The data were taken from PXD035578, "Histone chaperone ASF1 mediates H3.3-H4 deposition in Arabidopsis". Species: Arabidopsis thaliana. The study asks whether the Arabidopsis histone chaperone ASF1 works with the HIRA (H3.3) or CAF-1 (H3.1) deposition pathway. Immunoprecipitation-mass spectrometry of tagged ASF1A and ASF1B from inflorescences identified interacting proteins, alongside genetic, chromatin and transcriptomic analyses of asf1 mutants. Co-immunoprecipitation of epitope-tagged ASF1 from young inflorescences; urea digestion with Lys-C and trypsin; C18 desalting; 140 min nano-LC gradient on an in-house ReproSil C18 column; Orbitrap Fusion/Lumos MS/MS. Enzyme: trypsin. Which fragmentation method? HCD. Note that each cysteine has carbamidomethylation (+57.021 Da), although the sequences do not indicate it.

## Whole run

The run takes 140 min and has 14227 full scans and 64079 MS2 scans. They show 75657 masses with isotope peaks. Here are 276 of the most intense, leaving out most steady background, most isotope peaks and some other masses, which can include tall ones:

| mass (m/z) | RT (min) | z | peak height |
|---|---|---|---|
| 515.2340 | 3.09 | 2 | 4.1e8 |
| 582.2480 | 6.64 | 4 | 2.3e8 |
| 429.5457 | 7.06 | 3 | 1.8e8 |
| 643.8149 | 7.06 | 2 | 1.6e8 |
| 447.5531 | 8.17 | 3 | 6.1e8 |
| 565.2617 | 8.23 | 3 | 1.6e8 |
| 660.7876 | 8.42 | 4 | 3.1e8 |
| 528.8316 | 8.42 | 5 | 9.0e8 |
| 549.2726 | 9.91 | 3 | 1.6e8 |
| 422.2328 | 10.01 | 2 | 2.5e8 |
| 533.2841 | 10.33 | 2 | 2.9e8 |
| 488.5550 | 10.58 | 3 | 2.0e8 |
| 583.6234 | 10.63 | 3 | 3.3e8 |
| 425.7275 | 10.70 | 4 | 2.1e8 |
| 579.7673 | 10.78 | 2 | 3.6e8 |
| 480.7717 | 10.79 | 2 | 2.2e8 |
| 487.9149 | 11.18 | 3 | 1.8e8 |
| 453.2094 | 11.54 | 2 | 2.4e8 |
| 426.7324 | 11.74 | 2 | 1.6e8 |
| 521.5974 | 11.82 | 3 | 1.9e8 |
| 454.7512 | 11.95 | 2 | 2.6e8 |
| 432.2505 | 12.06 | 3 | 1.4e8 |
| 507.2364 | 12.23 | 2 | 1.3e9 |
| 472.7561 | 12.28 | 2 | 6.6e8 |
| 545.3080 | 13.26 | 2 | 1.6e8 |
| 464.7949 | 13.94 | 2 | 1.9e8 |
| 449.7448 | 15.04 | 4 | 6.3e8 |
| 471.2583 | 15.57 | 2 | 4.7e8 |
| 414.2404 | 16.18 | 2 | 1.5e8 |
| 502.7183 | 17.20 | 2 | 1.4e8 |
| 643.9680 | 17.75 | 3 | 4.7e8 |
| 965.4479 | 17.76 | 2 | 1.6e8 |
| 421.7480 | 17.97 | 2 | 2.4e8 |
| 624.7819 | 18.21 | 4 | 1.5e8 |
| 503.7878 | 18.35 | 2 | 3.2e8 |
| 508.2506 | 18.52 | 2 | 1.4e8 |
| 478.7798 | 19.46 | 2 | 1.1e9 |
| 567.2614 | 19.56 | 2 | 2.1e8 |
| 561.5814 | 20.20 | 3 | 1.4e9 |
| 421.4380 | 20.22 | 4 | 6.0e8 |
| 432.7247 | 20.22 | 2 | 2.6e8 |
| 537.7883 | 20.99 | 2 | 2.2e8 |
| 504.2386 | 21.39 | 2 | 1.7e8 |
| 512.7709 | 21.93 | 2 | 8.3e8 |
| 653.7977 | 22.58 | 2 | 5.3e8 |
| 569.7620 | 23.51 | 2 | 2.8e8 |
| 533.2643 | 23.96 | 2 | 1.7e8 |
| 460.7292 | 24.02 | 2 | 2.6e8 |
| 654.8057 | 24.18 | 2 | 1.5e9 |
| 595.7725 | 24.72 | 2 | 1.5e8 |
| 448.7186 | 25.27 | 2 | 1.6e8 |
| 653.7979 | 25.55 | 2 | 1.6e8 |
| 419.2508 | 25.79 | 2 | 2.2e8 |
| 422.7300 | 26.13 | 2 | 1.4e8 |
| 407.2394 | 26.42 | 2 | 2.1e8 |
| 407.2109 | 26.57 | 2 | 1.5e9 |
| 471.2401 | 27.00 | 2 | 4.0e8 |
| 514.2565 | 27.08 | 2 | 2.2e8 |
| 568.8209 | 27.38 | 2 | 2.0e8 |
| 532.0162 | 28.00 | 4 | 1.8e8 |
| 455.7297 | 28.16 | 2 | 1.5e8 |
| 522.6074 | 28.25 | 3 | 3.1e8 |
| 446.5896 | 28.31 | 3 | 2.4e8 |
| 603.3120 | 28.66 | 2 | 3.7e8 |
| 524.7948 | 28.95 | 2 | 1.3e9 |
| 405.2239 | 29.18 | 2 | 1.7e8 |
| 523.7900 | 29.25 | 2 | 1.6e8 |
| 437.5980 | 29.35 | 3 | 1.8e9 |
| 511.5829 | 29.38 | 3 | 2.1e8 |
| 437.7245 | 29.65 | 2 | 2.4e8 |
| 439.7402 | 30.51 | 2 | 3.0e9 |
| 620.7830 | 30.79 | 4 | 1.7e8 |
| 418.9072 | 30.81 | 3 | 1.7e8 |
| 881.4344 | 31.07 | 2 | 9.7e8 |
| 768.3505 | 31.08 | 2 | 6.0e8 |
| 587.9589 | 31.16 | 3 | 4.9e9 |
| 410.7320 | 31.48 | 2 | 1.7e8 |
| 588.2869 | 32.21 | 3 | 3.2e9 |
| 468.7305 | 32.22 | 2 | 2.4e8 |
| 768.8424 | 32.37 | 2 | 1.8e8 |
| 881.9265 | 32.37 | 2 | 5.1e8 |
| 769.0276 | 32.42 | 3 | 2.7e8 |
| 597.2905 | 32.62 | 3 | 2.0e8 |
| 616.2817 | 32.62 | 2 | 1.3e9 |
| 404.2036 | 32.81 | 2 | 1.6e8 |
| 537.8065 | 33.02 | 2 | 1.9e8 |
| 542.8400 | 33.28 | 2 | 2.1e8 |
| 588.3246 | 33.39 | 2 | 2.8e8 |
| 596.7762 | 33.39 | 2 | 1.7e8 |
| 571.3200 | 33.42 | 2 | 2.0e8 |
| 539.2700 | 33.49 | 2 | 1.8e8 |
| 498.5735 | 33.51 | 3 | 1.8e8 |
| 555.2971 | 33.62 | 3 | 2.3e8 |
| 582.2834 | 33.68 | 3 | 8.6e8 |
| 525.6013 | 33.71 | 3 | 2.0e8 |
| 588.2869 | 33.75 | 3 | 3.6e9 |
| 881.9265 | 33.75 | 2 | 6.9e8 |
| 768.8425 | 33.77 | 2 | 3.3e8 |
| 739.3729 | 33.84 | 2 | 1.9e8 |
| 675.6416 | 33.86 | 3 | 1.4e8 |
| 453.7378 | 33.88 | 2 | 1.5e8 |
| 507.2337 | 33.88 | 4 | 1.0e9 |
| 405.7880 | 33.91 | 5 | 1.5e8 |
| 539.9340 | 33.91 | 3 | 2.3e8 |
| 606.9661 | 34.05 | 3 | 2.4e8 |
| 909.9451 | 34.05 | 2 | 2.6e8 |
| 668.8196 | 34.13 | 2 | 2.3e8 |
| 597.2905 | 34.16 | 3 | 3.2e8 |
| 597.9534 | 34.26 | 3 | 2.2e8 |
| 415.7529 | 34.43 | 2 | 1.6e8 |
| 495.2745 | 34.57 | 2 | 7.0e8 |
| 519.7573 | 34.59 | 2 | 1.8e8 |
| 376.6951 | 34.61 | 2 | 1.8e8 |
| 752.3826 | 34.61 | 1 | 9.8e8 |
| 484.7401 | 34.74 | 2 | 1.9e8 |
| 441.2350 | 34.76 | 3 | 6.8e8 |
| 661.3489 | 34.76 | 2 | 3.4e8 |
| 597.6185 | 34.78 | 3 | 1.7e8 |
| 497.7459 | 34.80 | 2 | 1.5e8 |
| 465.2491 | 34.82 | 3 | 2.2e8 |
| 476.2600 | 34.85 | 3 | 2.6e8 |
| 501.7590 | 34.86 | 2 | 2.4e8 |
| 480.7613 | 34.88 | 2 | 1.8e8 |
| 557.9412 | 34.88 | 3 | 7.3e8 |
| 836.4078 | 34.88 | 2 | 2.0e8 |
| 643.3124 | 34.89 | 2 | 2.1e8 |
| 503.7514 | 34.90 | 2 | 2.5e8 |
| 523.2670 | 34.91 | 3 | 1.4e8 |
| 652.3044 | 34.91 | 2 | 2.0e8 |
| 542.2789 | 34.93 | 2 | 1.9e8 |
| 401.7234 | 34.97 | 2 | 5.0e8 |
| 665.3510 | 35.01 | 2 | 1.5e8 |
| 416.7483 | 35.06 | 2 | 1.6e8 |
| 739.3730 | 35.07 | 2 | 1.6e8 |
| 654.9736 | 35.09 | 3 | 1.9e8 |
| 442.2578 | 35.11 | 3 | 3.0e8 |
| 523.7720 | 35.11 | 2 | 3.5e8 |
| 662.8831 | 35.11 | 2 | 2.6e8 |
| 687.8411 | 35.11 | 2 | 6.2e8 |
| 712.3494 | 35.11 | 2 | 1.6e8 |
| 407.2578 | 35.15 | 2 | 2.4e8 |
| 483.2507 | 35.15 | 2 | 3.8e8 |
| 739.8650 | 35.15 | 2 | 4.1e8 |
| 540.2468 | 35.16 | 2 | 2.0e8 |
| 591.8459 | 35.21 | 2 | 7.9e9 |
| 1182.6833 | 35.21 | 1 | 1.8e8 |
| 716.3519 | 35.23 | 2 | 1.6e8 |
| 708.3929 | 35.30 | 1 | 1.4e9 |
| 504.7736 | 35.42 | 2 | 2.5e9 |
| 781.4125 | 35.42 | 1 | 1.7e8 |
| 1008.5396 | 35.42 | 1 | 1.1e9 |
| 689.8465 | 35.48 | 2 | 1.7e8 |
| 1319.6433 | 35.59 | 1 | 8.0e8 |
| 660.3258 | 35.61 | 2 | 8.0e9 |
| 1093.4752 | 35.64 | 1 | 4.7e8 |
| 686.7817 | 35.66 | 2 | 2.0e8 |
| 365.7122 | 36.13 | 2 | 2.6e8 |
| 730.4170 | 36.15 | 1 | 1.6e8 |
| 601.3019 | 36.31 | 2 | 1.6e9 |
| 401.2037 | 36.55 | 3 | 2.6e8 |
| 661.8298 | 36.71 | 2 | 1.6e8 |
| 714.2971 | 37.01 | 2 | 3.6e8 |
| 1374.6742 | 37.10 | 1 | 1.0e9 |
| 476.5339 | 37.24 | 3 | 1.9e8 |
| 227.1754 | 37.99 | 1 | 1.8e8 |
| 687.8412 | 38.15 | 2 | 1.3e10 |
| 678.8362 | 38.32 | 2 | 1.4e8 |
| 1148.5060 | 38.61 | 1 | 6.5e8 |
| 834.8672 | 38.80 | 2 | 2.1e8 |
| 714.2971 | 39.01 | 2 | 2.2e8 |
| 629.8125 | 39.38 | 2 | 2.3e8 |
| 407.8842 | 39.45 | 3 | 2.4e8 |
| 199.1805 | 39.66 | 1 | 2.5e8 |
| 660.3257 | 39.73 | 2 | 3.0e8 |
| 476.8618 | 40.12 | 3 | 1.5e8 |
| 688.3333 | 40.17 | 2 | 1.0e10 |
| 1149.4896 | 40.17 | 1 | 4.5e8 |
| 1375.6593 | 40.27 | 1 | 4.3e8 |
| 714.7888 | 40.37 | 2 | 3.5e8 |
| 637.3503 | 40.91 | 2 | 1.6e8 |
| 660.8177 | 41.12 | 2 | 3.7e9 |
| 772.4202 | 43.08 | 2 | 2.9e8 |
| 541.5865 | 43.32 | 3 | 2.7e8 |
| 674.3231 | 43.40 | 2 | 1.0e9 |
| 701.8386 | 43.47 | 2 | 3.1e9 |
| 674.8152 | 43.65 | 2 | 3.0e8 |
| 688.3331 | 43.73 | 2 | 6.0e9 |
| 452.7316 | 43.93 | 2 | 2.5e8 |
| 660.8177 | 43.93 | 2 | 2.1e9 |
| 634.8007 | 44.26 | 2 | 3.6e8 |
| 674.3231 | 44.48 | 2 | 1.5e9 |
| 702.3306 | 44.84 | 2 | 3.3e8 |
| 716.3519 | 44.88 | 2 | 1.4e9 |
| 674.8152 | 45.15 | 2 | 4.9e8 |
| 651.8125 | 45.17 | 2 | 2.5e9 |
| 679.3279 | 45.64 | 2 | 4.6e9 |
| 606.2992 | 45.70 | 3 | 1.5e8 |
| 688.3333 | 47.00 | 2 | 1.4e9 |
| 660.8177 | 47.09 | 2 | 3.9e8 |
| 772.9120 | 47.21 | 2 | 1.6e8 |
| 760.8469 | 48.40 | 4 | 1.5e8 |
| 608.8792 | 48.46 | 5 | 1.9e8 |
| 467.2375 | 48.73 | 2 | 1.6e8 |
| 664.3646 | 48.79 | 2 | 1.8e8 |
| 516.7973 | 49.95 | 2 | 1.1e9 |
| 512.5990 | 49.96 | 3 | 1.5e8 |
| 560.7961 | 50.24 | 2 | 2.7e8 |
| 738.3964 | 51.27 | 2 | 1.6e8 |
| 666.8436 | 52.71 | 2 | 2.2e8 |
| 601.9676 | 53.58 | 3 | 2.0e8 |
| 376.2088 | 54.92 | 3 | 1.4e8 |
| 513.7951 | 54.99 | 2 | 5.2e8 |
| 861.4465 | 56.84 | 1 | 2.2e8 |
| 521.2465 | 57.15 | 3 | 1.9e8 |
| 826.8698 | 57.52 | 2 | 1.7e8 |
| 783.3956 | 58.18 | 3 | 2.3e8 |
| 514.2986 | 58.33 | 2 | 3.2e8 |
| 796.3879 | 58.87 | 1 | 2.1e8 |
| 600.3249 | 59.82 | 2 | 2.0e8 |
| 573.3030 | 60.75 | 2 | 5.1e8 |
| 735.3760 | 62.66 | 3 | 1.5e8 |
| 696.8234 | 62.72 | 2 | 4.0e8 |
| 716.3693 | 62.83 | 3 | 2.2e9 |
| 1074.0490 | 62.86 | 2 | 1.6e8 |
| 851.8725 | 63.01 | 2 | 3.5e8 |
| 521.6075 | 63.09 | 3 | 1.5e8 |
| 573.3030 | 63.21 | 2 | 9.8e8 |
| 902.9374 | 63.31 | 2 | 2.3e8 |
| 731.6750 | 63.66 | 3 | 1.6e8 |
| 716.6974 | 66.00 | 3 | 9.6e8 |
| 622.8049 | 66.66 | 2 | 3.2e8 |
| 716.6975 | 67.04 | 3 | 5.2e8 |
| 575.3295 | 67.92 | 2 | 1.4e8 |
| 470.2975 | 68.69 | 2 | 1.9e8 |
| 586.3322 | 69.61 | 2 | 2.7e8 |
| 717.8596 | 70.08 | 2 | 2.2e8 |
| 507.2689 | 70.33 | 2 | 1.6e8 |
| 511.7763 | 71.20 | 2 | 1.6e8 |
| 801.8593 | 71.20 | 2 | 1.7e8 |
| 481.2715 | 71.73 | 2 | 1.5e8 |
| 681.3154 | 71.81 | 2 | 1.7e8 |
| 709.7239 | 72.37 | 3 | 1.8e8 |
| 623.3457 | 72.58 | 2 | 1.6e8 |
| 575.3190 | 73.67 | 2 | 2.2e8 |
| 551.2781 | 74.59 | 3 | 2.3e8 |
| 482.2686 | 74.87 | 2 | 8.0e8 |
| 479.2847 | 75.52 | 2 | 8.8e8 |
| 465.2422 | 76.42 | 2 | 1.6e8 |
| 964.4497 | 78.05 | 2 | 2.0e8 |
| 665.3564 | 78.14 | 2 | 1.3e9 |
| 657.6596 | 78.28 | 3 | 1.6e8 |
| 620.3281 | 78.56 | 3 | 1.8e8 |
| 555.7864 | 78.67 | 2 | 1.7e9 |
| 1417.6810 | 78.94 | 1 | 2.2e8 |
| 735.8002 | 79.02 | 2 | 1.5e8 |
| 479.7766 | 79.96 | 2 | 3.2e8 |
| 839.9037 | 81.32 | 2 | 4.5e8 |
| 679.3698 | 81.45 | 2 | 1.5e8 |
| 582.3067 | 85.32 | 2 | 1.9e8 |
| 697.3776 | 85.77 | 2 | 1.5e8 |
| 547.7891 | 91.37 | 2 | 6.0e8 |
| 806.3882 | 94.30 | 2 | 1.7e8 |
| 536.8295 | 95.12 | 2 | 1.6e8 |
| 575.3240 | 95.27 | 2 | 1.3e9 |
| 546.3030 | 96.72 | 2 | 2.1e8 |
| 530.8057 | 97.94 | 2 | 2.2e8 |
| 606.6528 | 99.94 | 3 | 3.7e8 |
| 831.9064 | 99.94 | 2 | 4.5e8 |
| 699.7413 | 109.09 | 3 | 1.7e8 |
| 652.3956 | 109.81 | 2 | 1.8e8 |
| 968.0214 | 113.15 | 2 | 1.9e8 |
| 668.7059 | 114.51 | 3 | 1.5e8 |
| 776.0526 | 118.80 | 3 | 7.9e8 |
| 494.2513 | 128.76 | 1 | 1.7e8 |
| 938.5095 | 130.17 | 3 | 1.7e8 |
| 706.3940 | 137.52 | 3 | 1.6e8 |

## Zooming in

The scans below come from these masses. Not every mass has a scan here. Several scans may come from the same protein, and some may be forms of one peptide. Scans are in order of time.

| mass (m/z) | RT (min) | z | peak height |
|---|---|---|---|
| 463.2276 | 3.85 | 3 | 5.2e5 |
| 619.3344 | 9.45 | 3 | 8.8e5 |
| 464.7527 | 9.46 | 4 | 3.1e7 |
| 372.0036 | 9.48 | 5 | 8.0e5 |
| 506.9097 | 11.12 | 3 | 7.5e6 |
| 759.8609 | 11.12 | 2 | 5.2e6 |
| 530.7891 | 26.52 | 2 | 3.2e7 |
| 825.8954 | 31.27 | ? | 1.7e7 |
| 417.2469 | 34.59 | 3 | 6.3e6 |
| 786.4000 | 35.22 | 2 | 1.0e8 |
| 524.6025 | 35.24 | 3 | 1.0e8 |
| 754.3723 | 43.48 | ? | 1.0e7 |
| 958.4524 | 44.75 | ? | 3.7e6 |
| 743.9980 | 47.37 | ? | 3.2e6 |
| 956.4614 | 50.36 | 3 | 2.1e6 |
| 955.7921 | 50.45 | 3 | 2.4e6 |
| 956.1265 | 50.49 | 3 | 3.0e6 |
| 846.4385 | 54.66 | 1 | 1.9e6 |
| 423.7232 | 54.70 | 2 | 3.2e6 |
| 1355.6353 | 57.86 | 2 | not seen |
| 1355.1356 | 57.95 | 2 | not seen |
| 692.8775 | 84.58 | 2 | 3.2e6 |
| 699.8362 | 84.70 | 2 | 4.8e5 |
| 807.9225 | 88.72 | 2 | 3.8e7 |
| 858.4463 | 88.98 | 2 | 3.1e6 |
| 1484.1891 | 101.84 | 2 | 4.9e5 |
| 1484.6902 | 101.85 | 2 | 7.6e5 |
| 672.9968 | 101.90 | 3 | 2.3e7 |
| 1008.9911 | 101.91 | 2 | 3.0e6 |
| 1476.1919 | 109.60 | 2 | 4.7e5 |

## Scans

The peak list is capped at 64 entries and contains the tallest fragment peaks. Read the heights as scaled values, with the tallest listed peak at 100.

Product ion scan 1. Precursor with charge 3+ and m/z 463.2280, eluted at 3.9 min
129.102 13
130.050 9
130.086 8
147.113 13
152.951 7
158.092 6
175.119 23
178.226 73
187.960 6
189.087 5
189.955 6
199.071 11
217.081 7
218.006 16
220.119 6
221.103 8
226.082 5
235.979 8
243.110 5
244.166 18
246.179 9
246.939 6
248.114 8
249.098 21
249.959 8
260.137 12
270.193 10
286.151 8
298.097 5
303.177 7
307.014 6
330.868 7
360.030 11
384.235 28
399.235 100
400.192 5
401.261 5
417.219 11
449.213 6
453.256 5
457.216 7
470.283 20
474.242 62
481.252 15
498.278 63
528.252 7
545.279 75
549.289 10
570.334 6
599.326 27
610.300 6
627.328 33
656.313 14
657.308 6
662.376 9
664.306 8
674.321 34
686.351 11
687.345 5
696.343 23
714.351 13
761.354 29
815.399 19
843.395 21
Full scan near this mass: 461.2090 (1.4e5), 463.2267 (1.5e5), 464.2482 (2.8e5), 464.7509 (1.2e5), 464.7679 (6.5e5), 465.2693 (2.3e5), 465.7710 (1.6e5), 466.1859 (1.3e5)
Peptide call: RLNNESEAGNQR
Chance of being right: 0.99
Runners-up: none
From: Protease Do-like 9 (DEGP9, Q9FL12)
Matched peaks: 158.09 y1-NH3; 175.12 y1; 189.09 internal ES-CO; 199.07 internal ES-H2O; 217.08 internal ES; 243.11 internal NQ; 270.19 b2; 286.15 y2-NH3; 303.18 y2; 384.24 b3; 400.19 y3-NH3; 417.22 y3; 470.28 a4; 474.24 y4; 481.25 b4-NH3; 498.28 b4; 528.25 y5-NH3; 545.28 y5; 610.30 b5-NH3; 656.31 y6-H2O; 674.32 y6; 696.34 b6-H2O; 714.35 b6; 761.35 y7; 815.40 a7; 843.40 b7

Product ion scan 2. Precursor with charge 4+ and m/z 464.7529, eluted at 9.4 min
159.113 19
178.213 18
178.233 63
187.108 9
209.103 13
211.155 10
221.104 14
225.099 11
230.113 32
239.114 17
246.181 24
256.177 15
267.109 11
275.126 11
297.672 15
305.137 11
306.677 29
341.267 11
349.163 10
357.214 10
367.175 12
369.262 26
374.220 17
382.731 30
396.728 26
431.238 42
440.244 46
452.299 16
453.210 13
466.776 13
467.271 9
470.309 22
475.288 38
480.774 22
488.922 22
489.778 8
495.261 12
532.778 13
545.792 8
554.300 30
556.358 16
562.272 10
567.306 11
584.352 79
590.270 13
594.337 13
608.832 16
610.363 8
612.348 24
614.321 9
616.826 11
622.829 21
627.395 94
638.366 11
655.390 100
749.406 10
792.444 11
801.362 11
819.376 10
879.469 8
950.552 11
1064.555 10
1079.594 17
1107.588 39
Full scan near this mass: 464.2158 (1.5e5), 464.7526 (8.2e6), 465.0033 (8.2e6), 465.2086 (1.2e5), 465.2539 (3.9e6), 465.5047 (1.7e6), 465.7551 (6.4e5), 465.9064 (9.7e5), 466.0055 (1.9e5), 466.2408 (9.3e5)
Peptide call: RVLTNAHSVEHHTQVK
Chance of being right: 0.99
Runners-up: none
From: Protease Do-like 9 (DEGP9, Q9FL12)
Matched peaks: 159.11 internal SV-CO; 187.11 internal SV; 209.10 internal AH; 221.10 internal HT-H2O; 225.10 internal HS; 230.11 internal TQ; 239.11 internal HT; 246.18 y2; 256.18 b2; 267.11 internal EH; 275.13 internal HH; 297.67 y5-H2O^2; 306.68 y5^2; 341.27 a3; 349.16 internal HTQ-H2O; 357.21 y3-NH3; 367.18 internal HTQ; 369.26 b3; 396.73 b7^2; 431.24 b8-H2O^2; 440.24 b8^2; 452.30 b4-H2O; 453.21 internal HSVE; 470.31 b4; 475.29 y4; 480.77 b9-H2O^2; 489.78 b9^2; 532.78 y9^2; 545.79 b10-NH3^2; 554.30 b10^2; 556.36 a5; 567.31 y15^3; 584.35 b5; 594.34 y5-H2O; 612.35 y5; 614.32 b11-NH3^2; 622.83 b11^2; 627.40 a6; 638.37 b6-NH3; 655.39 b6; 749.41 y6; 792.44 b7; 1064.56 y9; 1079.59 a10; 1107.59 b10

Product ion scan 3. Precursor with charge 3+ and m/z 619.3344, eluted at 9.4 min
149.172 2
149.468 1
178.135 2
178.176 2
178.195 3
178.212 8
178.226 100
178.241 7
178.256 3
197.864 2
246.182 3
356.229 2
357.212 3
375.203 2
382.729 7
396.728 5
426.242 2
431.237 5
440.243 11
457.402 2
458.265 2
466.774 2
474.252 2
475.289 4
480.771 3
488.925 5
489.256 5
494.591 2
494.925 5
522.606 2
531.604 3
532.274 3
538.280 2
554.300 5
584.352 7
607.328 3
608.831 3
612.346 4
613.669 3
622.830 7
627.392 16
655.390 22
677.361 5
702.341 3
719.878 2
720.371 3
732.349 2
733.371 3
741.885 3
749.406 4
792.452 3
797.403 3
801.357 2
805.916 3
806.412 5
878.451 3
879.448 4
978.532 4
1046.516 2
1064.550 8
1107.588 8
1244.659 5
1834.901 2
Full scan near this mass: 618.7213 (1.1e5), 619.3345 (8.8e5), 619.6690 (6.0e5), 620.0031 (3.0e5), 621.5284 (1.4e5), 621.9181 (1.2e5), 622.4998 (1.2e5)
Same neutral mass as scan 2, in a different charge state and at about the same time. Recurring here: that scan's b10, b10^2, b11^2, y2, y4, y5, y6 and y9.
Peptide call: RVLTNAHSVEHHTQVK
Chance of being right: 0.99
Runners-up: none
From: Protease Do-like 9 (DEGP9, Q9FL12)
Matched peaks: 246.18 y2; 356.23 y3-H2O; 357.21 y3-NH3; 375.20 y6^2; 396.73 b7^2; 431.24 b8-H2O^2; 440.24 b8^2; 458.27 y4-NH3; 475.29 y4; 480.77 b9-H2O^2; 489.26 y8^2; 554.30 b10^2; 584.35 b5; 612.35 y5; 613.67 prec-NH3^3; 622.83 b11^2; 627.39 a6; 655.39 b6; 733.37 b13-NH3^2; 741.89 b13^2; 749.41 y6; 792.45 b7; 797.40 b14-NH3^2; 805.92 b14^2; 806.41 b14^2 isotope; 878.45 y7; 1064.55 y9; 1107.59 b10; 1244.66 b11

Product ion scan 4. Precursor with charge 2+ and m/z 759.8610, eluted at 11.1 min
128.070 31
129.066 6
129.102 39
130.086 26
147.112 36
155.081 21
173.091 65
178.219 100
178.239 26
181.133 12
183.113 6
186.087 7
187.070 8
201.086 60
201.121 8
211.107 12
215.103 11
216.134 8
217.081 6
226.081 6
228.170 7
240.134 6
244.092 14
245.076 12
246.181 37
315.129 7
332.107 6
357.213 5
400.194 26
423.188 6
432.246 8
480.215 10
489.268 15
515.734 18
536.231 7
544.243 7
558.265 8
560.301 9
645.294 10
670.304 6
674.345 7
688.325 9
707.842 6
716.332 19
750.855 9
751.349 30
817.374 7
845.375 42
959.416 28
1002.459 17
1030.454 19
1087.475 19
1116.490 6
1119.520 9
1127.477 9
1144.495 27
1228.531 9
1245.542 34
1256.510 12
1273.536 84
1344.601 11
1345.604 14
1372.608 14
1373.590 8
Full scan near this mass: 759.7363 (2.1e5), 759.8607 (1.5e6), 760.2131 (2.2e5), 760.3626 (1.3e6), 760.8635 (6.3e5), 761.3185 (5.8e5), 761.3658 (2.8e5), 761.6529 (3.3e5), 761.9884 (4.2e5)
Peptide call: RQDASSAENAGGEVK
Chance of being right: 0.99
Runners-up: none
From: Protease Do-like 9 (DEGP9, Q9FL12)
Matched peaks: 129.07 internal AG; 129.10 y1-H2O; 130.09 y1-NH3; 147.11 y1; 173.09 internal AE-CO; 186.09 internal NA; 187.07 internal DA; 201.09 internal AE; 228.17 y2-H2O; 244.09 internal QD; 246.18 y2; 315.13 internal QDA; 357.21 y3-H2O; 400.19 b3; 423.19 b8^2; 432.25 y4; 480.22 b9^2; 489.27 y5; 515.73 b10^2; 544.24 b11^2; 558.27 b5; 560.30 y6; 645.29 b6; 674.35 y7; 716.33 b7; 750.86 prec-H2O^2; 751.35 prec-NH3^2; 817.37 a8; 845.38 b8; 959.42 b9; 1002.46 a10; 1030.45 b10; 1087.48 b11; 1119.52 y12; 1127.48 b12-NH3; 1144.50 b12; 1245.54 a13; 1256.51 b13-NH3; 1273.54 b13; 1344.60 y14-H2O; 1345.60 y14-H2O isotope; 1372.61 b14

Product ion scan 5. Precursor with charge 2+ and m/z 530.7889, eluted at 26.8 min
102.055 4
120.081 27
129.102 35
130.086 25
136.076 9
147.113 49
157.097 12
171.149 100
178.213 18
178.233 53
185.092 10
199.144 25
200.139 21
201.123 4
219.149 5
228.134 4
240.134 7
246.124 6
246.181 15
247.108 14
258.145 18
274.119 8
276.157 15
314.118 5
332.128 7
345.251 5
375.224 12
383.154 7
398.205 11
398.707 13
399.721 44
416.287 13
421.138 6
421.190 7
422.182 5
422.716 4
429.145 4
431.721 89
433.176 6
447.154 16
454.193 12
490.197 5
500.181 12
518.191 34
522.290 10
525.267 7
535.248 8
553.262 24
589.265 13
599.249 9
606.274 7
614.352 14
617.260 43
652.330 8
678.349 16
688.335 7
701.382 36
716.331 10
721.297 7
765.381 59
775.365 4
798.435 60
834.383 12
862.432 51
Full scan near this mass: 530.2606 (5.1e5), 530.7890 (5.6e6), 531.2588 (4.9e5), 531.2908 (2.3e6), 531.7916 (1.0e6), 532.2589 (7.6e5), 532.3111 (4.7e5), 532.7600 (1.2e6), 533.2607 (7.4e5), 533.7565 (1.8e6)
Peptide call: VVPSM[Oxidation]DAVVK
Chance of being right: 0.99
Runners-up: none
From: Protease Do-like 9 (DEGP9, Q9FL12)
Matched peaks: 129.10 y1-H2O; 130.09 y1-NH3; 147.11 y1; 171.15 a2; 199.14 b2; 246.18 y2; 314.12 internal PSM[Oxidation]-H2O; 332.13 internal PSM[Oxidation]; 345.25 y3; 399.72 y8-CH4SO^2; 416.29 y4; 421.14 internal SM[Oxidation]DA; 422.72 y8-H2O^2; 431.72 y8^2; 433.18 internal M[Oxidation]DAV; 447.15 internal PSM[Oxidation]D; 518.19 internal PSM[Oxidation]DA; 614.35 y6-CH4SO; 617.26 internal PSM[Oxidation]DAV; 652.33 b7-CH4SO; 678.35 y6; 688.34 a7; 701.38 y7-CH4SO; 716.33 b7; 765.38 y7; 798.44 y8-CH4SO; 862.43 y8

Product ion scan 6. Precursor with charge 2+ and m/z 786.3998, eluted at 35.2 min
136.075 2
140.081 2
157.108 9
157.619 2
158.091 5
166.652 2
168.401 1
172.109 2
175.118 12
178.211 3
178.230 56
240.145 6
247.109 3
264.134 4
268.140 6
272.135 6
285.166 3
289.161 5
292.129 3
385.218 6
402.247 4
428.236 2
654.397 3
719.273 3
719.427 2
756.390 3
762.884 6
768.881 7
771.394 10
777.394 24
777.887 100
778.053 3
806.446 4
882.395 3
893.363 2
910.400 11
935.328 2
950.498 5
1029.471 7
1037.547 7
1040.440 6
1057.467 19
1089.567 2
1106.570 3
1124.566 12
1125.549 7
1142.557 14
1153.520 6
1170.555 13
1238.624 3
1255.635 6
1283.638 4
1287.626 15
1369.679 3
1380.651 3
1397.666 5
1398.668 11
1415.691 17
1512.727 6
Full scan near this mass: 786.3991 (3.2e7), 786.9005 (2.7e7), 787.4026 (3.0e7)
Peptide call: RQYSSGSSGFIIGGR
Chance of being right: 0.99
Runners-up: none
From: Protease Do-like 9 (DEGP9, Q9FL12)
Matched peaks: 136.08 imm Y; 157.11 y1-H2O; 158.09 y1-NH3; 175.12 y1; 264.13 internal QY-CO; 268.14 b2-NH3; 272.14 y3-NH3; 285.17 b2; 289.16 y3; 292.13 internal QY; 385.22 y4-NH3; 402.25 y4; 719.43 y7; 777.39 prec-H2O^2; 777.89 prec-NH3^2; 806.45 y8; 893.36 b9-NH3; 910.40 b9; 950.50 y10; 1029.47 a10; 1037.55 y11; 1040.44 b10-NH3; 1057.47 b10; 1106.57 y12-H2O; 1124.57 y12; 1142.56 a11; 1153.52 b11-NH3; 1170.56 b11; 1255.64 a12; 1283.64 b12; 1287.63 y13; 1369.68 a14; 1380.65 b14-NH3; 1397.67 b14; 1398.67 y14-NH3; 1415.69 y14

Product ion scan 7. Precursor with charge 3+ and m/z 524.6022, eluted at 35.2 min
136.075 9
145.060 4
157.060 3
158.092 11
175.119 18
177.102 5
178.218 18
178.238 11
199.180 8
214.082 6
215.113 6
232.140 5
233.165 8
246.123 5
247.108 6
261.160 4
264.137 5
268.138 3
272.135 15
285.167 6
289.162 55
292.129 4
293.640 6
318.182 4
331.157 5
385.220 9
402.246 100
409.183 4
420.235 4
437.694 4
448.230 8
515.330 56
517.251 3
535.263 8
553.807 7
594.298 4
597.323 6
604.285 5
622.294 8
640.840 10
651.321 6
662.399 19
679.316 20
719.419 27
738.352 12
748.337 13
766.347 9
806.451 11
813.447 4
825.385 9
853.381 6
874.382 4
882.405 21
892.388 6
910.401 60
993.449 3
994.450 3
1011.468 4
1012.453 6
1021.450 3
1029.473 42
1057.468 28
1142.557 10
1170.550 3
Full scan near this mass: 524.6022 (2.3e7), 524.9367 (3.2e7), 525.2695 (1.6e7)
The same neutral mass as scan 6, at another charge and at about the same time. Recurring here: that scan's b9, b10, b11, y1, y3, y4, y7 and y8.
Peptide call: RQYSSGSSGFIIGGR
Chance of being right: 0.99
Runners-up: none
From: Protease Do-like 9 (DEGP9, Q9FL12)
Matched peaks: 136.08 imm Y; 145.06 internal SG; 158.09 y1-NH3; 175.12 y1; 215.11 y2-NH3; 232.14 y2; 233.17 internal FI-CO; 261.16 internal FI; 268.14 b4^2; 272.14 y3-NH3; 285.17 b2; 289.16 y3; 292.13 internal QY; 318.18 internal GFI; 331.16 b6-H2O^2; 385.22 y4-NH3; 402.25 y4; 420.24 a3; 448.23 b3; 515.33 y5; 517.25 b4-H2O; 535.26 b4; 594.30 a5; 604.29 b5-H2O; 622.29 b5; 651.32 a6; 662.40 y6; 679.32 b6; 719.42 y7; 738.35 a7; 748.34 b7-H2O; 766.35 b7; 806.45 y8; 825.39 a8; 853.38 b8; 882.41 a9; 892.39 b9-H2O; 910.40 b9; 1029.47 a10; 1057.47 b10; 1142.56 a11; 1170.55 b11

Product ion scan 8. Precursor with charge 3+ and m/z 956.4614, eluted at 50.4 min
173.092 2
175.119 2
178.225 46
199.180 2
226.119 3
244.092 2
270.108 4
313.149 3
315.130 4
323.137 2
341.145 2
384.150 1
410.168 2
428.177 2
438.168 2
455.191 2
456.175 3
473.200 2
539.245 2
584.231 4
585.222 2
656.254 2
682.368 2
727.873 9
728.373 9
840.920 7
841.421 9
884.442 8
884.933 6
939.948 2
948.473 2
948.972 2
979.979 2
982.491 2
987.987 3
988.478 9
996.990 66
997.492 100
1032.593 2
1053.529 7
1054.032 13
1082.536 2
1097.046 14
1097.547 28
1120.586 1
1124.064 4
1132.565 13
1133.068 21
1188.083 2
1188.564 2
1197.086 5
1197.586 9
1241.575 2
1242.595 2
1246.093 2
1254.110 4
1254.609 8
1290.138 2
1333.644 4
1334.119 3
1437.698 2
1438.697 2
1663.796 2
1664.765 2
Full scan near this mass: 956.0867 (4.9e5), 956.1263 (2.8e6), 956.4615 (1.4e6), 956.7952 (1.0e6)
Peptide call: EASANEASLPQSPEPVSASEANPSPSRR as its M+2 isotope
Chance of being right: 0.90
Runners-up: none
From: Protease Do-like 9 (DEGP9, Q9FL12)
Matched peaks: 173.09 a2; 175.12 y1; 270.11 b3-H2O; 313.15 internal PQS; 315.13 internal ANE; 341.15 b4-H2O; 455.19 b5-H2O; 456.18 b5-NH3; 473.20 b5; 539.25 internal PQSPE; 584.23 b6-H2O; 585.22 b6-NH3; 656.25 b7-NH3; 682.37 y6-NH3; 727.87 y14^2; 728.37 y14^2 isotope; 840.92 y16^2; 841.42 y16^2 isotope; 884.44 y17^2; 939.95 y18-NH3^2; 948.47 y18^2; 948.97 y18^2 isotope; 987.99 y19-H2O^2; 988.48 y19-NH3^2; 996.99 y19^2; 997.49 y19^2 isotope; 1053.53 y20^2; 1054.03 y20^2 isotope; 1082.54 y10-H2O; 1097.05 y21^2; 1097.55 y21^2 isotope; 1124.06 y22-NH3^2; 1132.57 y22^2; 1133.07 y22^2 isotope; 1188.08 y23-H2O^2; 1188.56 y23-NH3^2; 1197.09 y23^2; 1197.59 y23^2 isotope; 1241.58 y12-NH3; 1254.11 y24^2; 1254.61 y24^2 isotope; 1437.70 y14-NH3; 1438.70 y14-NH3 isotope; 1663.80 y16-NH3

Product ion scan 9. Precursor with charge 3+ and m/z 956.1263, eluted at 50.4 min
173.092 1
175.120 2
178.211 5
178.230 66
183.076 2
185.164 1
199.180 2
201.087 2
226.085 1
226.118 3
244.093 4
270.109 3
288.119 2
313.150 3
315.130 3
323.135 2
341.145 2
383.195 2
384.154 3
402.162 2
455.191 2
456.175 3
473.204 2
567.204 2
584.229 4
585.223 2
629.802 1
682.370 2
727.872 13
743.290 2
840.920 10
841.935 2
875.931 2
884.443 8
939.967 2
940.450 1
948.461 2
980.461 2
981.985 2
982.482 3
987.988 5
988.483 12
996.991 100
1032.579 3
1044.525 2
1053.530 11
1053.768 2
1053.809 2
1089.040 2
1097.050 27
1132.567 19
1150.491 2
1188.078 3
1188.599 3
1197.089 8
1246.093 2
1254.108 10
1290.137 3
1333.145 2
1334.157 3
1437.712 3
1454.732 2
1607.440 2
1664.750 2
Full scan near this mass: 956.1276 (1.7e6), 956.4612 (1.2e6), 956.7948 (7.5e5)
Peptide call: EASANEASLPQSPEPVSASEANPSPSRR as its M+1 isotope
Chance of being right: 0.99
Runners-up: none
From: Protease Do-like 9 (DEGP9, Q9FL12)
Matched peaks: 173.09 a2; 175.12 y1; 183.08 b2-H2O; 201.09 b2; 226.12 internal PQ; 244.09 internal NE; 270.11 b3-H2O; 288.12 b3; 313.15 internal PQS; 315.13 internal ANE; 341.15 b4-H2O; 402.16 internal SANE; 455.19 b5-H2O; 456.18 b5-NH3; 473.20 b5; 584.23 b6-H2O; 682.37 y6-NH3; 727.87 y14^2; 743.29 b8-NH3; 840.92 y16^2; 884.44 y17^2; 948.46 y18^2; 987.99 y19-H2O^2; 988.48 y19-NH3^2; 996.99 y19^2; 1044.53 y20-H2O^2; 1053.53 y20^2; 1097.05 y21^2; 1132.57 y22^2; 1188.08 y23-H2O^2; 1197.09 y23^2; 1254.11 y24^2; 1333.15 y26^2; 1437.71 y14-NH3; 1454.73 y14

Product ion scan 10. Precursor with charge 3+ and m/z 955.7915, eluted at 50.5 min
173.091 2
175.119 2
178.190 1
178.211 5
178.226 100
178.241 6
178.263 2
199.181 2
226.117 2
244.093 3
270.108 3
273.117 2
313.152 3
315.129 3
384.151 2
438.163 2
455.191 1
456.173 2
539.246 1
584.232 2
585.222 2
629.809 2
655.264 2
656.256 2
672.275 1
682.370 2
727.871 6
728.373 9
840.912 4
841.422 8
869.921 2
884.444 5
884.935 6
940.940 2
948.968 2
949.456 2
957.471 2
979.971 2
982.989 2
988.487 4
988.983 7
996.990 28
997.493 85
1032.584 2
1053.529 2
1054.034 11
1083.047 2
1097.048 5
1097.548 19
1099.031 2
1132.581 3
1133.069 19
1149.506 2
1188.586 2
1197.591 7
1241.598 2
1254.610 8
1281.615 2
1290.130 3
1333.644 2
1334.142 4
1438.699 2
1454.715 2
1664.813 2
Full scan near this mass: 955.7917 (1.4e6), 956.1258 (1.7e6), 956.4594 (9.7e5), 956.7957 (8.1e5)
Peptide call: EASANEASLPQSPEPVSASEANPSPSRR
Chance of being right: 0.90
Runners-up: none
From: Protease Do-like 9 (DEGP9, Q9FL12)
Matched peaks: 173.09 a2; 175.12 y1; 270.11 b3-H2O; 455.19 b5-H2O; 456.17 b5-NH3; 584.23 b6-H2O; 629.81 y12^2; 655.26 b7-H2O; 656.26 b7-NH3; 682.37 y6-NH3; 727.87 y14^2; 728.37 y14^2 isotope; 840.91 y16^2; 884.44 y17^2; 988.49 y19-NH3^2; 988.98 y19-NH3^2 isotope; 996.99 y19^2; 1053.53 y20^2; 1097.05 y21^2; 1188.59 y23-NH3^2; 1241.60 y12-NH3

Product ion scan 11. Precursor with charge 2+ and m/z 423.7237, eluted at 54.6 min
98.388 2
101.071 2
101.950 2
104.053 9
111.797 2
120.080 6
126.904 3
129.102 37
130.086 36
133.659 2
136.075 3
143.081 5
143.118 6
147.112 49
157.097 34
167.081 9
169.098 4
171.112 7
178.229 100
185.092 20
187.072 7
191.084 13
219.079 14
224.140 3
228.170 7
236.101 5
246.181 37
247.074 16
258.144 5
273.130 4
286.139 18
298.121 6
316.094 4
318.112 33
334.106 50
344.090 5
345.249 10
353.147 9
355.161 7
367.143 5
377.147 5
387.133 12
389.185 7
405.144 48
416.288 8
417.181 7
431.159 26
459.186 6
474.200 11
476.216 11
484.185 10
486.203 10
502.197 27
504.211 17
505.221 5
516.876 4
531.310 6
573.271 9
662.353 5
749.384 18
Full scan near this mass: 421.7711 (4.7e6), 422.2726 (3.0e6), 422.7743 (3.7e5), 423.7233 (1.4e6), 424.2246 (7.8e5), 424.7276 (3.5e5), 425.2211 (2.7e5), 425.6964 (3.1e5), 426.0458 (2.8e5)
Relative to scan 5, the neutral mass is about 214.13 Da lighter. Shared peaks include scan 5's y1, y2, y3 and y4. Shifted by that mass: scan 5's b7 to 502.20 (b5 here).
Peptide call: PSMDAVVK
Chance of being right: 0.99
Runners-up: none
From: Protease Do-like 9 (DEGP9, Q9FL12)
Matched peaks: 104.05 imm M; 129.10 y1-H2O; 130.09 y1-NH3; 147.11 y1; 157.10 a2; 167.08 b2-H2O; 185.09 b2; 228.17 y2-H2O; 246.18 y2; 286.14 internal DAV; 298.12 b3-H2O; 316.09 internal SMD-H2O; 318.11 internal MDA; 334.11 internal SMD; 345.25 y3; 405.14 internal SMDA; 416.29 y4; 417.18 internal MDAV; 431.16 b4; 474.20 a5; 484.19 b5-H2O; 502.20 b5; 531.31 y5; 662.35 y6; 749.38 y7

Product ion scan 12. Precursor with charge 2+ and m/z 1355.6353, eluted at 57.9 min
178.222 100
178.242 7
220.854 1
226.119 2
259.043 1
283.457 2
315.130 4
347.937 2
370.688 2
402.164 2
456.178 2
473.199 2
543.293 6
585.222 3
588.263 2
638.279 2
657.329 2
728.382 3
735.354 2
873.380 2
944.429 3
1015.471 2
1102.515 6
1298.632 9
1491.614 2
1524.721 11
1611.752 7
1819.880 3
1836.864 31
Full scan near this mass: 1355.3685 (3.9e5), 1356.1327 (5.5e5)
Peptide call: EASANEASLPQSPEPVSASEANPSPSR as its M+1 isotope
Chance of being right: 0.90
Runners-up: none
From: Protease Do-like 9 (DEGP9, Q9FL12)
Matched peaks: 226.12 internal PQ; 315.13 internal ANE; 456.18 b5-NH3; 473.20 b5; 543.29 y5; 585.22 b6-NH3; 657.33 y6; 728.38 y7; 873.38 b9; 944.43 y9; 1015.47 y10; 1102.52 y11; 1298.63 y13; 1524.72 y15; 1611.75 y16; 1819.88 y18-NH3; 1836.86 y18

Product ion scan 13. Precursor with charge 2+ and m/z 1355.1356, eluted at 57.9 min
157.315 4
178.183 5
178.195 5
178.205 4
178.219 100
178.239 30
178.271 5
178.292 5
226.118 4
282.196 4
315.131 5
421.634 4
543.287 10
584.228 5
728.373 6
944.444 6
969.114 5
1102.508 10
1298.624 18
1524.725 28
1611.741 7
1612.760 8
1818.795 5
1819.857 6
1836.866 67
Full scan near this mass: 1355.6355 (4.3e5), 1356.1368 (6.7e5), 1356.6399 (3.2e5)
Peptide call: EASANEASLPQSPEPVSASEANPSPSR
Chance of being right: 0.90
Runners-up: none
From: Protease Do-like 9 (DEGP9, Q9FL12)
Matched peaks: 226.12 internal PQ; 315.13 internal ANE; 543.29 y5; 584.23 b6-H2O; 728.37 y7; 944.44 y9; 1102.51 y11; 1298.62 y13; 1524.73 y15; 1611.74 y16; 1819.86 y18-NH3; 1836.87 y18

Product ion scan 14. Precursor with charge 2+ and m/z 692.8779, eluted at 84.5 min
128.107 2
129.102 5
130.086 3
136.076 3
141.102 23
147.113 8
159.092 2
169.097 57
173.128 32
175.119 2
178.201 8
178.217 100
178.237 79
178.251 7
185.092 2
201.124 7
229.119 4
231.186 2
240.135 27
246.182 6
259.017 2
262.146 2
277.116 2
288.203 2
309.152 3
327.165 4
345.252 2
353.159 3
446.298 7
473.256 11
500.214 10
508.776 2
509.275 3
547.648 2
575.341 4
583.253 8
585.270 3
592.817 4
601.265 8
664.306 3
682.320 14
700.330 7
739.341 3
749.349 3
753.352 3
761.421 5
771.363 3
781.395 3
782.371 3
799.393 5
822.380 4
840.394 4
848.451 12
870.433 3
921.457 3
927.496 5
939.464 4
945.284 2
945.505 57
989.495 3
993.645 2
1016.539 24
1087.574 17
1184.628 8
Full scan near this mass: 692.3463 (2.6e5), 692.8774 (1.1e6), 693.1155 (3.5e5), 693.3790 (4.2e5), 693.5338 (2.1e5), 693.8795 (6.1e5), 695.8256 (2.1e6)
Peptide call: SIPAAPSWETVVK
Chance of being right: 0.99
Runners-up: none
From: Protease Do-like 9 (DEGP9, Q9FL12)
Matched peaks: 129.10 y1-H2O; 130.09 y1-NH3; 147.11 y1; 159.09 imm W; 173.13 a2; 201.12 b2; 240.14 internal PAA; 246.18 y2; 327.17 internal AAPS; 345.25 y3; 446.30 y4; 473.26 y8^2; 500.21 internal PSWE; 508.78 y9^2; 509.28 y9^2 isotope; 575.34 y5; 592.82 y11^2; 601.27 internal PSWET; 700.33 internal PSWETV; 761.42 y6; 848.45 y7; 921.46 b9-H2O; 927.50 y8-H2O; 939.46 b9; 945.51 y8; 1016.54 y9; 1087.57 y10; 1184.63 y11

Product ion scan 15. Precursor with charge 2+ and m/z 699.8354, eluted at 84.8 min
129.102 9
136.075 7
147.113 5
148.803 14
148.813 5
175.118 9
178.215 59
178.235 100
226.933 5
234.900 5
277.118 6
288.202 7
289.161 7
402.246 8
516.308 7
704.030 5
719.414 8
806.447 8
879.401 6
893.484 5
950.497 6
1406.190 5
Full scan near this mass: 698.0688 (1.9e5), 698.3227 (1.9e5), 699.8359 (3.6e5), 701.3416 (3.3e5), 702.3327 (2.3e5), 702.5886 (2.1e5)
Relative to scan 7, the neutral mass is about 173.13 Da lighter. Recurring here: scan 7's y1, y3, y4, y7 and y8.
Peptide call: [Gln->pyro-Glu]-QYSSGSSGFIIGGR
Chance of being right: 0.99
Runners-up: none
From: Protease Do-like 9 (DEGP9, Q9FL12)
Matched peaks: 136.08 imm Y; 175.12 y1; 289.16 y3; 402.25 y4; 719.41 y7; 806.45 y8; 893.48 y9; 950.50 y10

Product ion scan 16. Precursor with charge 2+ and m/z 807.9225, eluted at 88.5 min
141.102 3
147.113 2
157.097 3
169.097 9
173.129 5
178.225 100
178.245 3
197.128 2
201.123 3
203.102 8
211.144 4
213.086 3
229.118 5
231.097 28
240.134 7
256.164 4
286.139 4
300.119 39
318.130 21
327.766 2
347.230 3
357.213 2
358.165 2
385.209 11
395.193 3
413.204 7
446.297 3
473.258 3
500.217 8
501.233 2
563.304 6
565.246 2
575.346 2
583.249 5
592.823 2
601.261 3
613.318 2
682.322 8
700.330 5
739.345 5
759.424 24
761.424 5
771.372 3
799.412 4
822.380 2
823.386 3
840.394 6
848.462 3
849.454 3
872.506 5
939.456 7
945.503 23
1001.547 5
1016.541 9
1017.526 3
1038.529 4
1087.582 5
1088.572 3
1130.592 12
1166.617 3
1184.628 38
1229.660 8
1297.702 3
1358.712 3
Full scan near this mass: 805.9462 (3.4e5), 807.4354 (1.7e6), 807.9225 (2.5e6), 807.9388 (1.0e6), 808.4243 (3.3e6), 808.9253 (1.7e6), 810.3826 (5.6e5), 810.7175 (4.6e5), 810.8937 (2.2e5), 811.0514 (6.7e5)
Relative to scan 14, this peptide measures about 230.09 Da heavier. Recurring here: scan 14's y6, y7, y8, y8^2, y9, y10, y11 and y11^2.
Peptide call: TESIPAAPSWETVVK
Chance of being right: 0.99
Runners-up: none
From: Protease Do-like 9 (DEGP9, Q9FL12)
Matched peaks: 141.10 internal PA-CO; 147.11 y1; 169.10 internal PA; 173.13 internal SI-CO; 201.12 internal SI; 203.10 a2; 211.14 internal IP; 213.09 b2-H2O; 231.10 b2; 240.13 internal PAA; 300.12 b3-H2O; 318.13 b3; 413.20 b4-H2O; 446.30 y4; 473.26 y8^2; 500.22 internal PSWE; 575.35 y5; 592.82 y11^2; 601.26 internal PSWET; 700.33 internal PSWETV; 761.42 y6; 799.41 prec-NH3^2; 848.46 y7; 945.50 y8; 1016.54 y9; 1087.58 y10; 1166.62 y11-H2O; 1184.63 y11; 1297.70 y12

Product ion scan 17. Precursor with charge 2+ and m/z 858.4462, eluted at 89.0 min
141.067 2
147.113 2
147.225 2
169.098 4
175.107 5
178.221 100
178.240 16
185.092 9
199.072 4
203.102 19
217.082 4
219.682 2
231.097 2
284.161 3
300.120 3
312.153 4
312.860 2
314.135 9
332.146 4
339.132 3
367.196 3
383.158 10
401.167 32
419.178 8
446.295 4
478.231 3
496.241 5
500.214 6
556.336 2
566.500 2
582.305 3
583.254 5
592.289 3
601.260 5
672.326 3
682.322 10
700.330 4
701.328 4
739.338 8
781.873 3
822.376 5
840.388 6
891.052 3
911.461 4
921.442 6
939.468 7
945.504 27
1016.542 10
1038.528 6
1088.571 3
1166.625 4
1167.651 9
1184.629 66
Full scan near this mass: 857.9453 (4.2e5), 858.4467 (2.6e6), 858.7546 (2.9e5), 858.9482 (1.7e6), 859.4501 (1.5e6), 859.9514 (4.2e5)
Relative to scan 16, the neutral mass is about 101.05 Da heavier. The peaks in common include that scan's y1, y4, y8, y9 and y11. Shifted by that mass: scan 16's b2 to 332.15 (b3 here), b3 to 419.18 (b4 here).
Peptide call: TTESIPAAPSWETVVK
Chance of being right: 0.99
Runners-up: none
From: Protease Do-like 9 (DEGP9, Q9FL12)
Matched peaks: 147.11 y1; 169.10 internal PA; 175.11 a2; 185.09 b2-H2O; 199.07 internal ES-H2O; 203.10 b2; 217.08 internal ES; 231.10 internal TE; 314.14 b3-H2O; 332.15 b3; 401.17 b4-H2O; 419.18 b4; 446.30 y4; 500.21 internal PSWE; 601.26 internal PSWET; 700.33 internal PSWETV; 945.50 y8; 1016.54 y9; 1166.63 y11-H2O; 1184.63 y11

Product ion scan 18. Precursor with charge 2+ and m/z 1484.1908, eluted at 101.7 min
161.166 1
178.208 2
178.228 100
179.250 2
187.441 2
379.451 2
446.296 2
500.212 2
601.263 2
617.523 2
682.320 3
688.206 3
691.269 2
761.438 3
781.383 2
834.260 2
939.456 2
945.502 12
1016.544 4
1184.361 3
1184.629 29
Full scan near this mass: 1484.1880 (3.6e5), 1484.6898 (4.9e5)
Compared with scan 17, this peptide measures about 1251.49 Da heavier. The peaks in common include that scan's y4, y8, y9 and y11.
Peptide call: NGDCSNGM[Oxidation]IVSTTTESIPAAPSWETVVK
Chance of being right: 0.60
Runners-up: none of these [0.40]
From: Protease Do-like 9 (DEGP9, Q9FL12), if the peptide is right
Matched peaks: 446.30 y4; 500.21 internal PSWE; 601.26 internal PSWET; 688.21 b7-NH3; 834.26 b8-H2O; 945.50 y8; 1016.54 y9; 1184.63 y11

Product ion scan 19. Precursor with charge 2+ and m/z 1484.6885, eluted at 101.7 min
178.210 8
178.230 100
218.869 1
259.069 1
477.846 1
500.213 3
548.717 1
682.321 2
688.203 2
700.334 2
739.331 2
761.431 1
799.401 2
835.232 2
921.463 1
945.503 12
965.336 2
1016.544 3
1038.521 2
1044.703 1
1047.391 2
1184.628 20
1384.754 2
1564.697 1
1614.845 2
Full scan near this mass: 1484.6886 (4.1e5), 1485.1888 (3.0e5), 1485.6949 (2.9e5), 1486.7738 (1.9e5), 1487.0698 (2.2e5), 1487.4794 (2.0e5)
Peptide call: NGDCSNGM[Oxidation]IVSTTTESIPAAPSWETVVK as its M+1 isotope
Chance of being right: 0.90
Runners-up: none
From: Protease Do-like 9 (DEGP9, Q9FL12)
Matched peaks: 500.21 internal PSWE; 688.20 b7-NH3; 700.33 internal PSWETV; 761.43 y6; 799.40 y15-NH3^2; 835.23 b8-NH3; 945.50 y8; 965.34 b9; 1016.54 y9; 1047.39 b10-NH3; 1184.63 y11; 1384.75 y13; 1614.85 y15

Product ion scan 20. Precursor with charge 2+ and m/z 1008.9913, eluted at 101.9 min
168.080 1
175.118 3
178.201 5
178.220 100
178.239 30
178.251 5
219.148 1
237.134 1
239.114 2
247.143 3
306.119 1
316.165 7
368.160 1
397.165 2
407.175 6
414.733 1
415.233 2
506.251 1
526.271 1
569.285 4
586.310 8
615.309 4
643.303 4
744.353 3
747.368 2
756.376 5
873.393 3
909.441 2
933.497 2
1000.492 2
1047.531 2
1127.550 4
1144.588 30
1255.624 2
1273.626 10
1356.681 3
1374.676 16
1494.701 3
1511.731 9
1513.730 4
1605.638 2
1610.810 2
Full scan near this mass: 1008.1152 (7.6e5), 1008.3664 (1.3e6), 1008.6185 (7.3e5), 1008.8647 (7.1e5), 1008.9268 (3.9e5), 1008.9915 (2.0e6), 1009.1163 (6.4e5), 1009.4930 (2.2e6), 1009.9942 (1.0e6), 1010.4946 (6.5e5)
Peptide call: VFCVHTEPNFSLPWQR
Chance of being right: 0.99
Runners-up: none
From: Protease Do-like 9 (DEGP9, Q9FL12)
Matched peaks: 175.12 y1; 219.15 a2; 237.13 internal VH; 239.11 internal HT; 247.14 b2; 397.17 internal CVH; 407.18 b3; 506.25 b4; 569.29 y4-NH3; 586.31 y4; 615.31 a5; 643.30 b5; 744.35 b6; 747.37 y12-H2O^2; 756.38 y12^2; 873.39 b7; 933.50 y7; 1000.49 prec-NH3^2; 1047.53 y8; 1127.55 y9-NH3; 1144.59 y9; 1255.62 y10-H2O; 1273.63 y10; 1356.68 y11-H2O; 1374.68 y11; 1494.70 y12-NH3; 1511.73 y12; 1610.81 y13

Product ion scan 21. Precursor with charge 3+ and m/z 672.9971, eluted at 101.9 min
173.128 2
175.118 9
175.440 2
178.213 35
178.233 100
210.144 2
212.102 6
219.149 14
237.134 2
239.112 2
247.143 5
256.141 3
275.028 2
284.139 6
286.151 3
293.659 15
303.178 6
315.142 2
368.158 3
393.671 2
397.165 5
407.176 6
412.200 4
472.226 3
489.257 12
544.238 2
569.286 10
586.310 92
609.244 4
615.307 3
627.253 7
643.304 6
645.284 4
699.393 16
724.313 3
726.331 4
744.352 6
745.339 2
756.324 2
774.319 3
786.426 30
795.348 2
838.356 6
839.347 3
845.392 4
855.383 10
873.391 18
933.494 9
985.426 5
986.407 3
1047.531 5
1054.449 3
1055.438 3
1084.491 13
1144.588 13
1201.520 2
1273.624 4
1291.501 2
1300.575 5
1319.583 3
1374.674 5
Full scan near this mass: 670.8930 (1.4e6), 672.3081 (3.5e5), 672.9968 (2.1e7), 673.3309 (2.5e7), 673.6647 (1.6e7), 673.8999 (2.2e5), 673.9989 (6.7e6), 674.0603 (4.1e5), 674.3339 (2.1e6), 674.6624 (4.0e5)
Same neutral mass as scan 20, at another charge and at about the same time. Recurring here: scan 20's b7, y1, y4, y7, y8, y9, y10 and y11.
Peptide call: VFCVHTEPNFSLPWQR
Chance of being right: 0.99
Runners-up: none
From: Protease Do-like 9 (DEGP9, Q9FL12)
Matched peaks: 175.12 y1; 212.10 internal PN; 219.15 a2; 237.13 internal VH; 239.11 internal HT; 247.14 b2; 284.14 internal PW; 286.15 y2-NH3; 293.66 y4^2; 303.18 y2; 315.14 internal WQ; 368.16 internal HTE; 397.17 internal CVH; 407.18 b3; 412.20 internal PWQ; 472.23 y3-NH3; 489.26 y3; 544.24 internal FCVH; 569.29 y4-NH3; 586.31 y4; 615.31 a5; 643.30 b5; 699.39 y5; 726.33 b6-H2O; 744.35 b6; 786.43 y6; 845.39 a7; 855.38 b7-H2O; 873.39 b7; 933.49 y7; 1047.53 y8; 1084.49 b9; 1144.59 y9; 1273.62 y10; 1300.58 b11-H2O; 1374.67 y11

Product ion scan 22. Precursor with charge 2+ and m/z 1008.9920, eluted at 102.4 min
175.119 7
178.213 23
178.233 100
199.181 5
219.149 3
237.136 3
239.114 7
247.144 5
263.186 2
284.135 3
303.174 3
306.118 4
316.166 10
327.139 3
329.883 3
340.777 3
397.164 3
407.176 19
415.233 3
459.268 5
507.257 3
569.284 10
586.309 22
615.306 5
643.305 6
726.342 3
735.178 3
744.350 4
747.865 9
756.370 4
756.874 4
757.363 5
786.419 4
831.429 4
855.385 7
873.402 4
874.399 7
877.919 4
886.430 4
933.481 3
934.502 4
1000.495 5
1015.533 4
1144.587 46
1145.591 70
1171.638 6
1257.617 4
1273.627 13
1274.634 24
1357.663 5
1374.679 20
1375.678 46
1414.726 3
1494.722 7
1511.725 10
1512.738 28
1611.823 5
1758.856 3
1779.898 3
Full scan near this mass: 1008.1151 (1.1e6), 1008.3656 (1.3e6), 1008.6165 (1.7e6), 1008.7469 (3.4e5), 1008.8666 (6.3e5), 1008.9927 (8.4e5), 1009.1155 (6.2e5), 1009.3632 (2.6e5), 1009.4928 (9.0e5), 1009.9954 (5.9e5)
The same neutral mass as scan 21, at another charge and at about the same time. Recurring here: scan 21's y1, y2, y4, y6, y7, y9, y10 and y11.
Peptide call: VFCVHTEPNFSLPWQR
Chance of being right: 0.99
Runners-up: none
From: Protease Do-like 9 (DEGP9, Q9FL12)
Matched peaks: 175.12 y1; 219.15 a2; 247.14 b2; 303.17 y2; 397.16 internal CVH; 407.18 b3; 569.28 y4-NH3; 586.31 y4; 615.31 a5; 643.31 b5; 726.34 b6-H2O; 744.35 b6; 747.87 y12-NH3^2; 756.37 y12^2; 756.87 y12^2 isotope; 786.42 y6; 855.39 b7-H2O; 873.40 b7; 933.48 y7; 1000.50 prec-NH3^2; 1144.59 y9; 1273.63 y10; 1357.66 y11-NH3; 1374.68 y11; 1494.72 y12-NH3; 1511.73 y12

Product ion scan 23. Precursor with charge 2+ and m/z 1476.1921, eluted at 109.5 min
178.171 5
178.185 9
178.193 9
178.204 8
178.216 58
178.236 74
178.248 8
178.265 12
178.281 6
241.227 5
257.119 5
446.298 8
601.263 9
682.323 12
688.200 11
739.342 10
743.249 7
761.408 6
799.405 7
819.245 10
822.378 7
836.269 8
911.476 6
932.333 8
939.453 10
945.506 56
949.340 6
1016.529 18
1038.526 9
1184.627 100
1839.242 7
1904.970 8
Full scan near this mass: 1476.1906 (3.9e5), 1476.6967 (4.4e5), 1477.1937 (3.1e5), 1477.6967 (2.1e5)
Compared with scan 17, the neutral mass is about 1235.49 Da heavier. Shared peaks include that scan's y4, y8, y9 and y11.
Peptide call: NGDCSNGMIVSTTTESIPAAPSWETVVK
Chance of being right: 0.90
Runners-up: none
From: Protease Do-like 9 (DEGP9, Q9FL12)
Matched peaks: 446.30 y4; 601.26 internal PSWET; 688.20 b7-NH3; 761.41 y6; 799.41 y15-NH3^2; 819.25 b8-NH3; 836.27 b8; 932.33 b9-NH3; 945.51 y8; 949.34 b9; 1016.53 y9; 1184.63 y11

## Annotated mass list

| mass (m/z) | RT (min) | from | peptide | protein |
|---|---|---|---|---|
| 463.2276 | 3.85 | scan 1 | RLNNESEAGNQR | DEGP9 |
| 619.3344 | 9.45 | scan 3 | RVLTNAHSVEHHTQVK | DEGP9 |
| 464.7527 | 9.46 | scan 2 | RVLTNAHSVEHHTQVK | DEGP9 |
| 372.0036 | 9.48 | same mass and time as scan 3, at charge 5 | RVLTNAHSVEHHTQVK | DEGP9 |
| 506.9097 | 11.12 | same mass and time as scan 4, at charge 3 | RQDASSAENAGGEVK | DEGP9 |
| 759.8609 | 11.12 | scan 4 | RQDASSAENAGGEVK | DEGP9 |
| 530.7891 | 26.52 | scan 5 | VVPSM[Oxidation]DAVVK | DEGP9 |
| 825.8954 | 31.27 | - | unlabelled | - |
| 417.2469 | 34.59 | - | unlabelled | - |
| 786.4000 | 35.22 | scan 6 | RQYSSGSSGFIIGGR | DEGP9 |
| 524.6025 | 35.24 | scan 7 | RQYSSGSSGFIIGGR | DEGP9 |
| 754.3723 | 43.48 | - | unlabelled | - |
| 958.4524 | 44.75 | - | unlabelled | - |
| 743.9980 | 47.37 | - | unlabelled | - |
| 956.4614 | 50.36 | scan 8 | EASANEASLPQSPEPVSASEANPSPSRR as its M+2 isotope | DEGP9 |
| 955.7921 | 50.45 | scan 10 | EASANEASLPQSPEPVSASEANPSPSRR | DEGP9 |
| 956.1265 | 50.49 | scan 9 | EASANEASLPQSPEPVSASEANPSPSRR as its M+1 isotope | DEGP9 |
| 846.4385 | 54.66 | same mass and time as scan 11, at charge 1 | PSMDAVVK | DEGP9 |
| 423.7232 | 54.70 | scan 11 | PSMDAVVK | DEGP9 |
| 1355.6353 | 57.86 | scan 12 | EASANEASLPQSPEPVSASEANPSPSR as its M+1 isotope | DEGP9 |
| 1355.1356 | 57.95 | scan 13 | EASANEASLPQSPEPVSASEANPSPSR | DEGP9 |
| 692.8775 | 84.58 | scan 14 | SIPAAPSWETVVK | DEGP9 |
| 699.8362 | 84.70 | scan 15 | [Gln->pyro-Glu]-QYSSGSSGFIIGGR | DEGP9 |
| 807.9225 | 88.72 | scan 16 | TESIPAAPSWETVVK | DEGP9 |
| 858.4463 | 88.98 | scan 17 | TTESIPAAPSWETVVK | DEGP9 |
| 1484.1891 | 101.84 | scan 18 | NGDCSNGM[Oxidation]IVSTTTESIPAAPSWETVVK (uncertain) | DEGP9, if the peptide is right |
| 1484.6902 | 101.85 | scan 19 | NGDCSNGM[Oxidation]IVSTTTESIPAAPSWETVVK as its M+1 isotope | DEGP9 |
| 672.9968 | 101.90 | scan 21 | VFCVHTEPNFSLPWQR | DEGP9 |
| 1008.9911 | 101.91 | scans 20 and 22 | VFCVHTEPNFSLPWQR | DEGP9 |
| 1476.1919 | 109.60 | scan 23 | NGDCSNGMIVSTTTESIPAAPSWETVVK | DEGP9 |

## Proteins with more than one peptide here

- Scans 1, 2, 3, 4, 5, 6, 7, 8, 9, 10, 11, 12, 13, 14, 15, 16, 17, 19, 20, 21, 22 and 23: 14 peptides of Protease Do-like 9 (DEGP9, Q9FL12). These scans cover residues 13-55, 64-75, 93-146 and 148-178 of its 592 residues. Scan 18 may belong here too.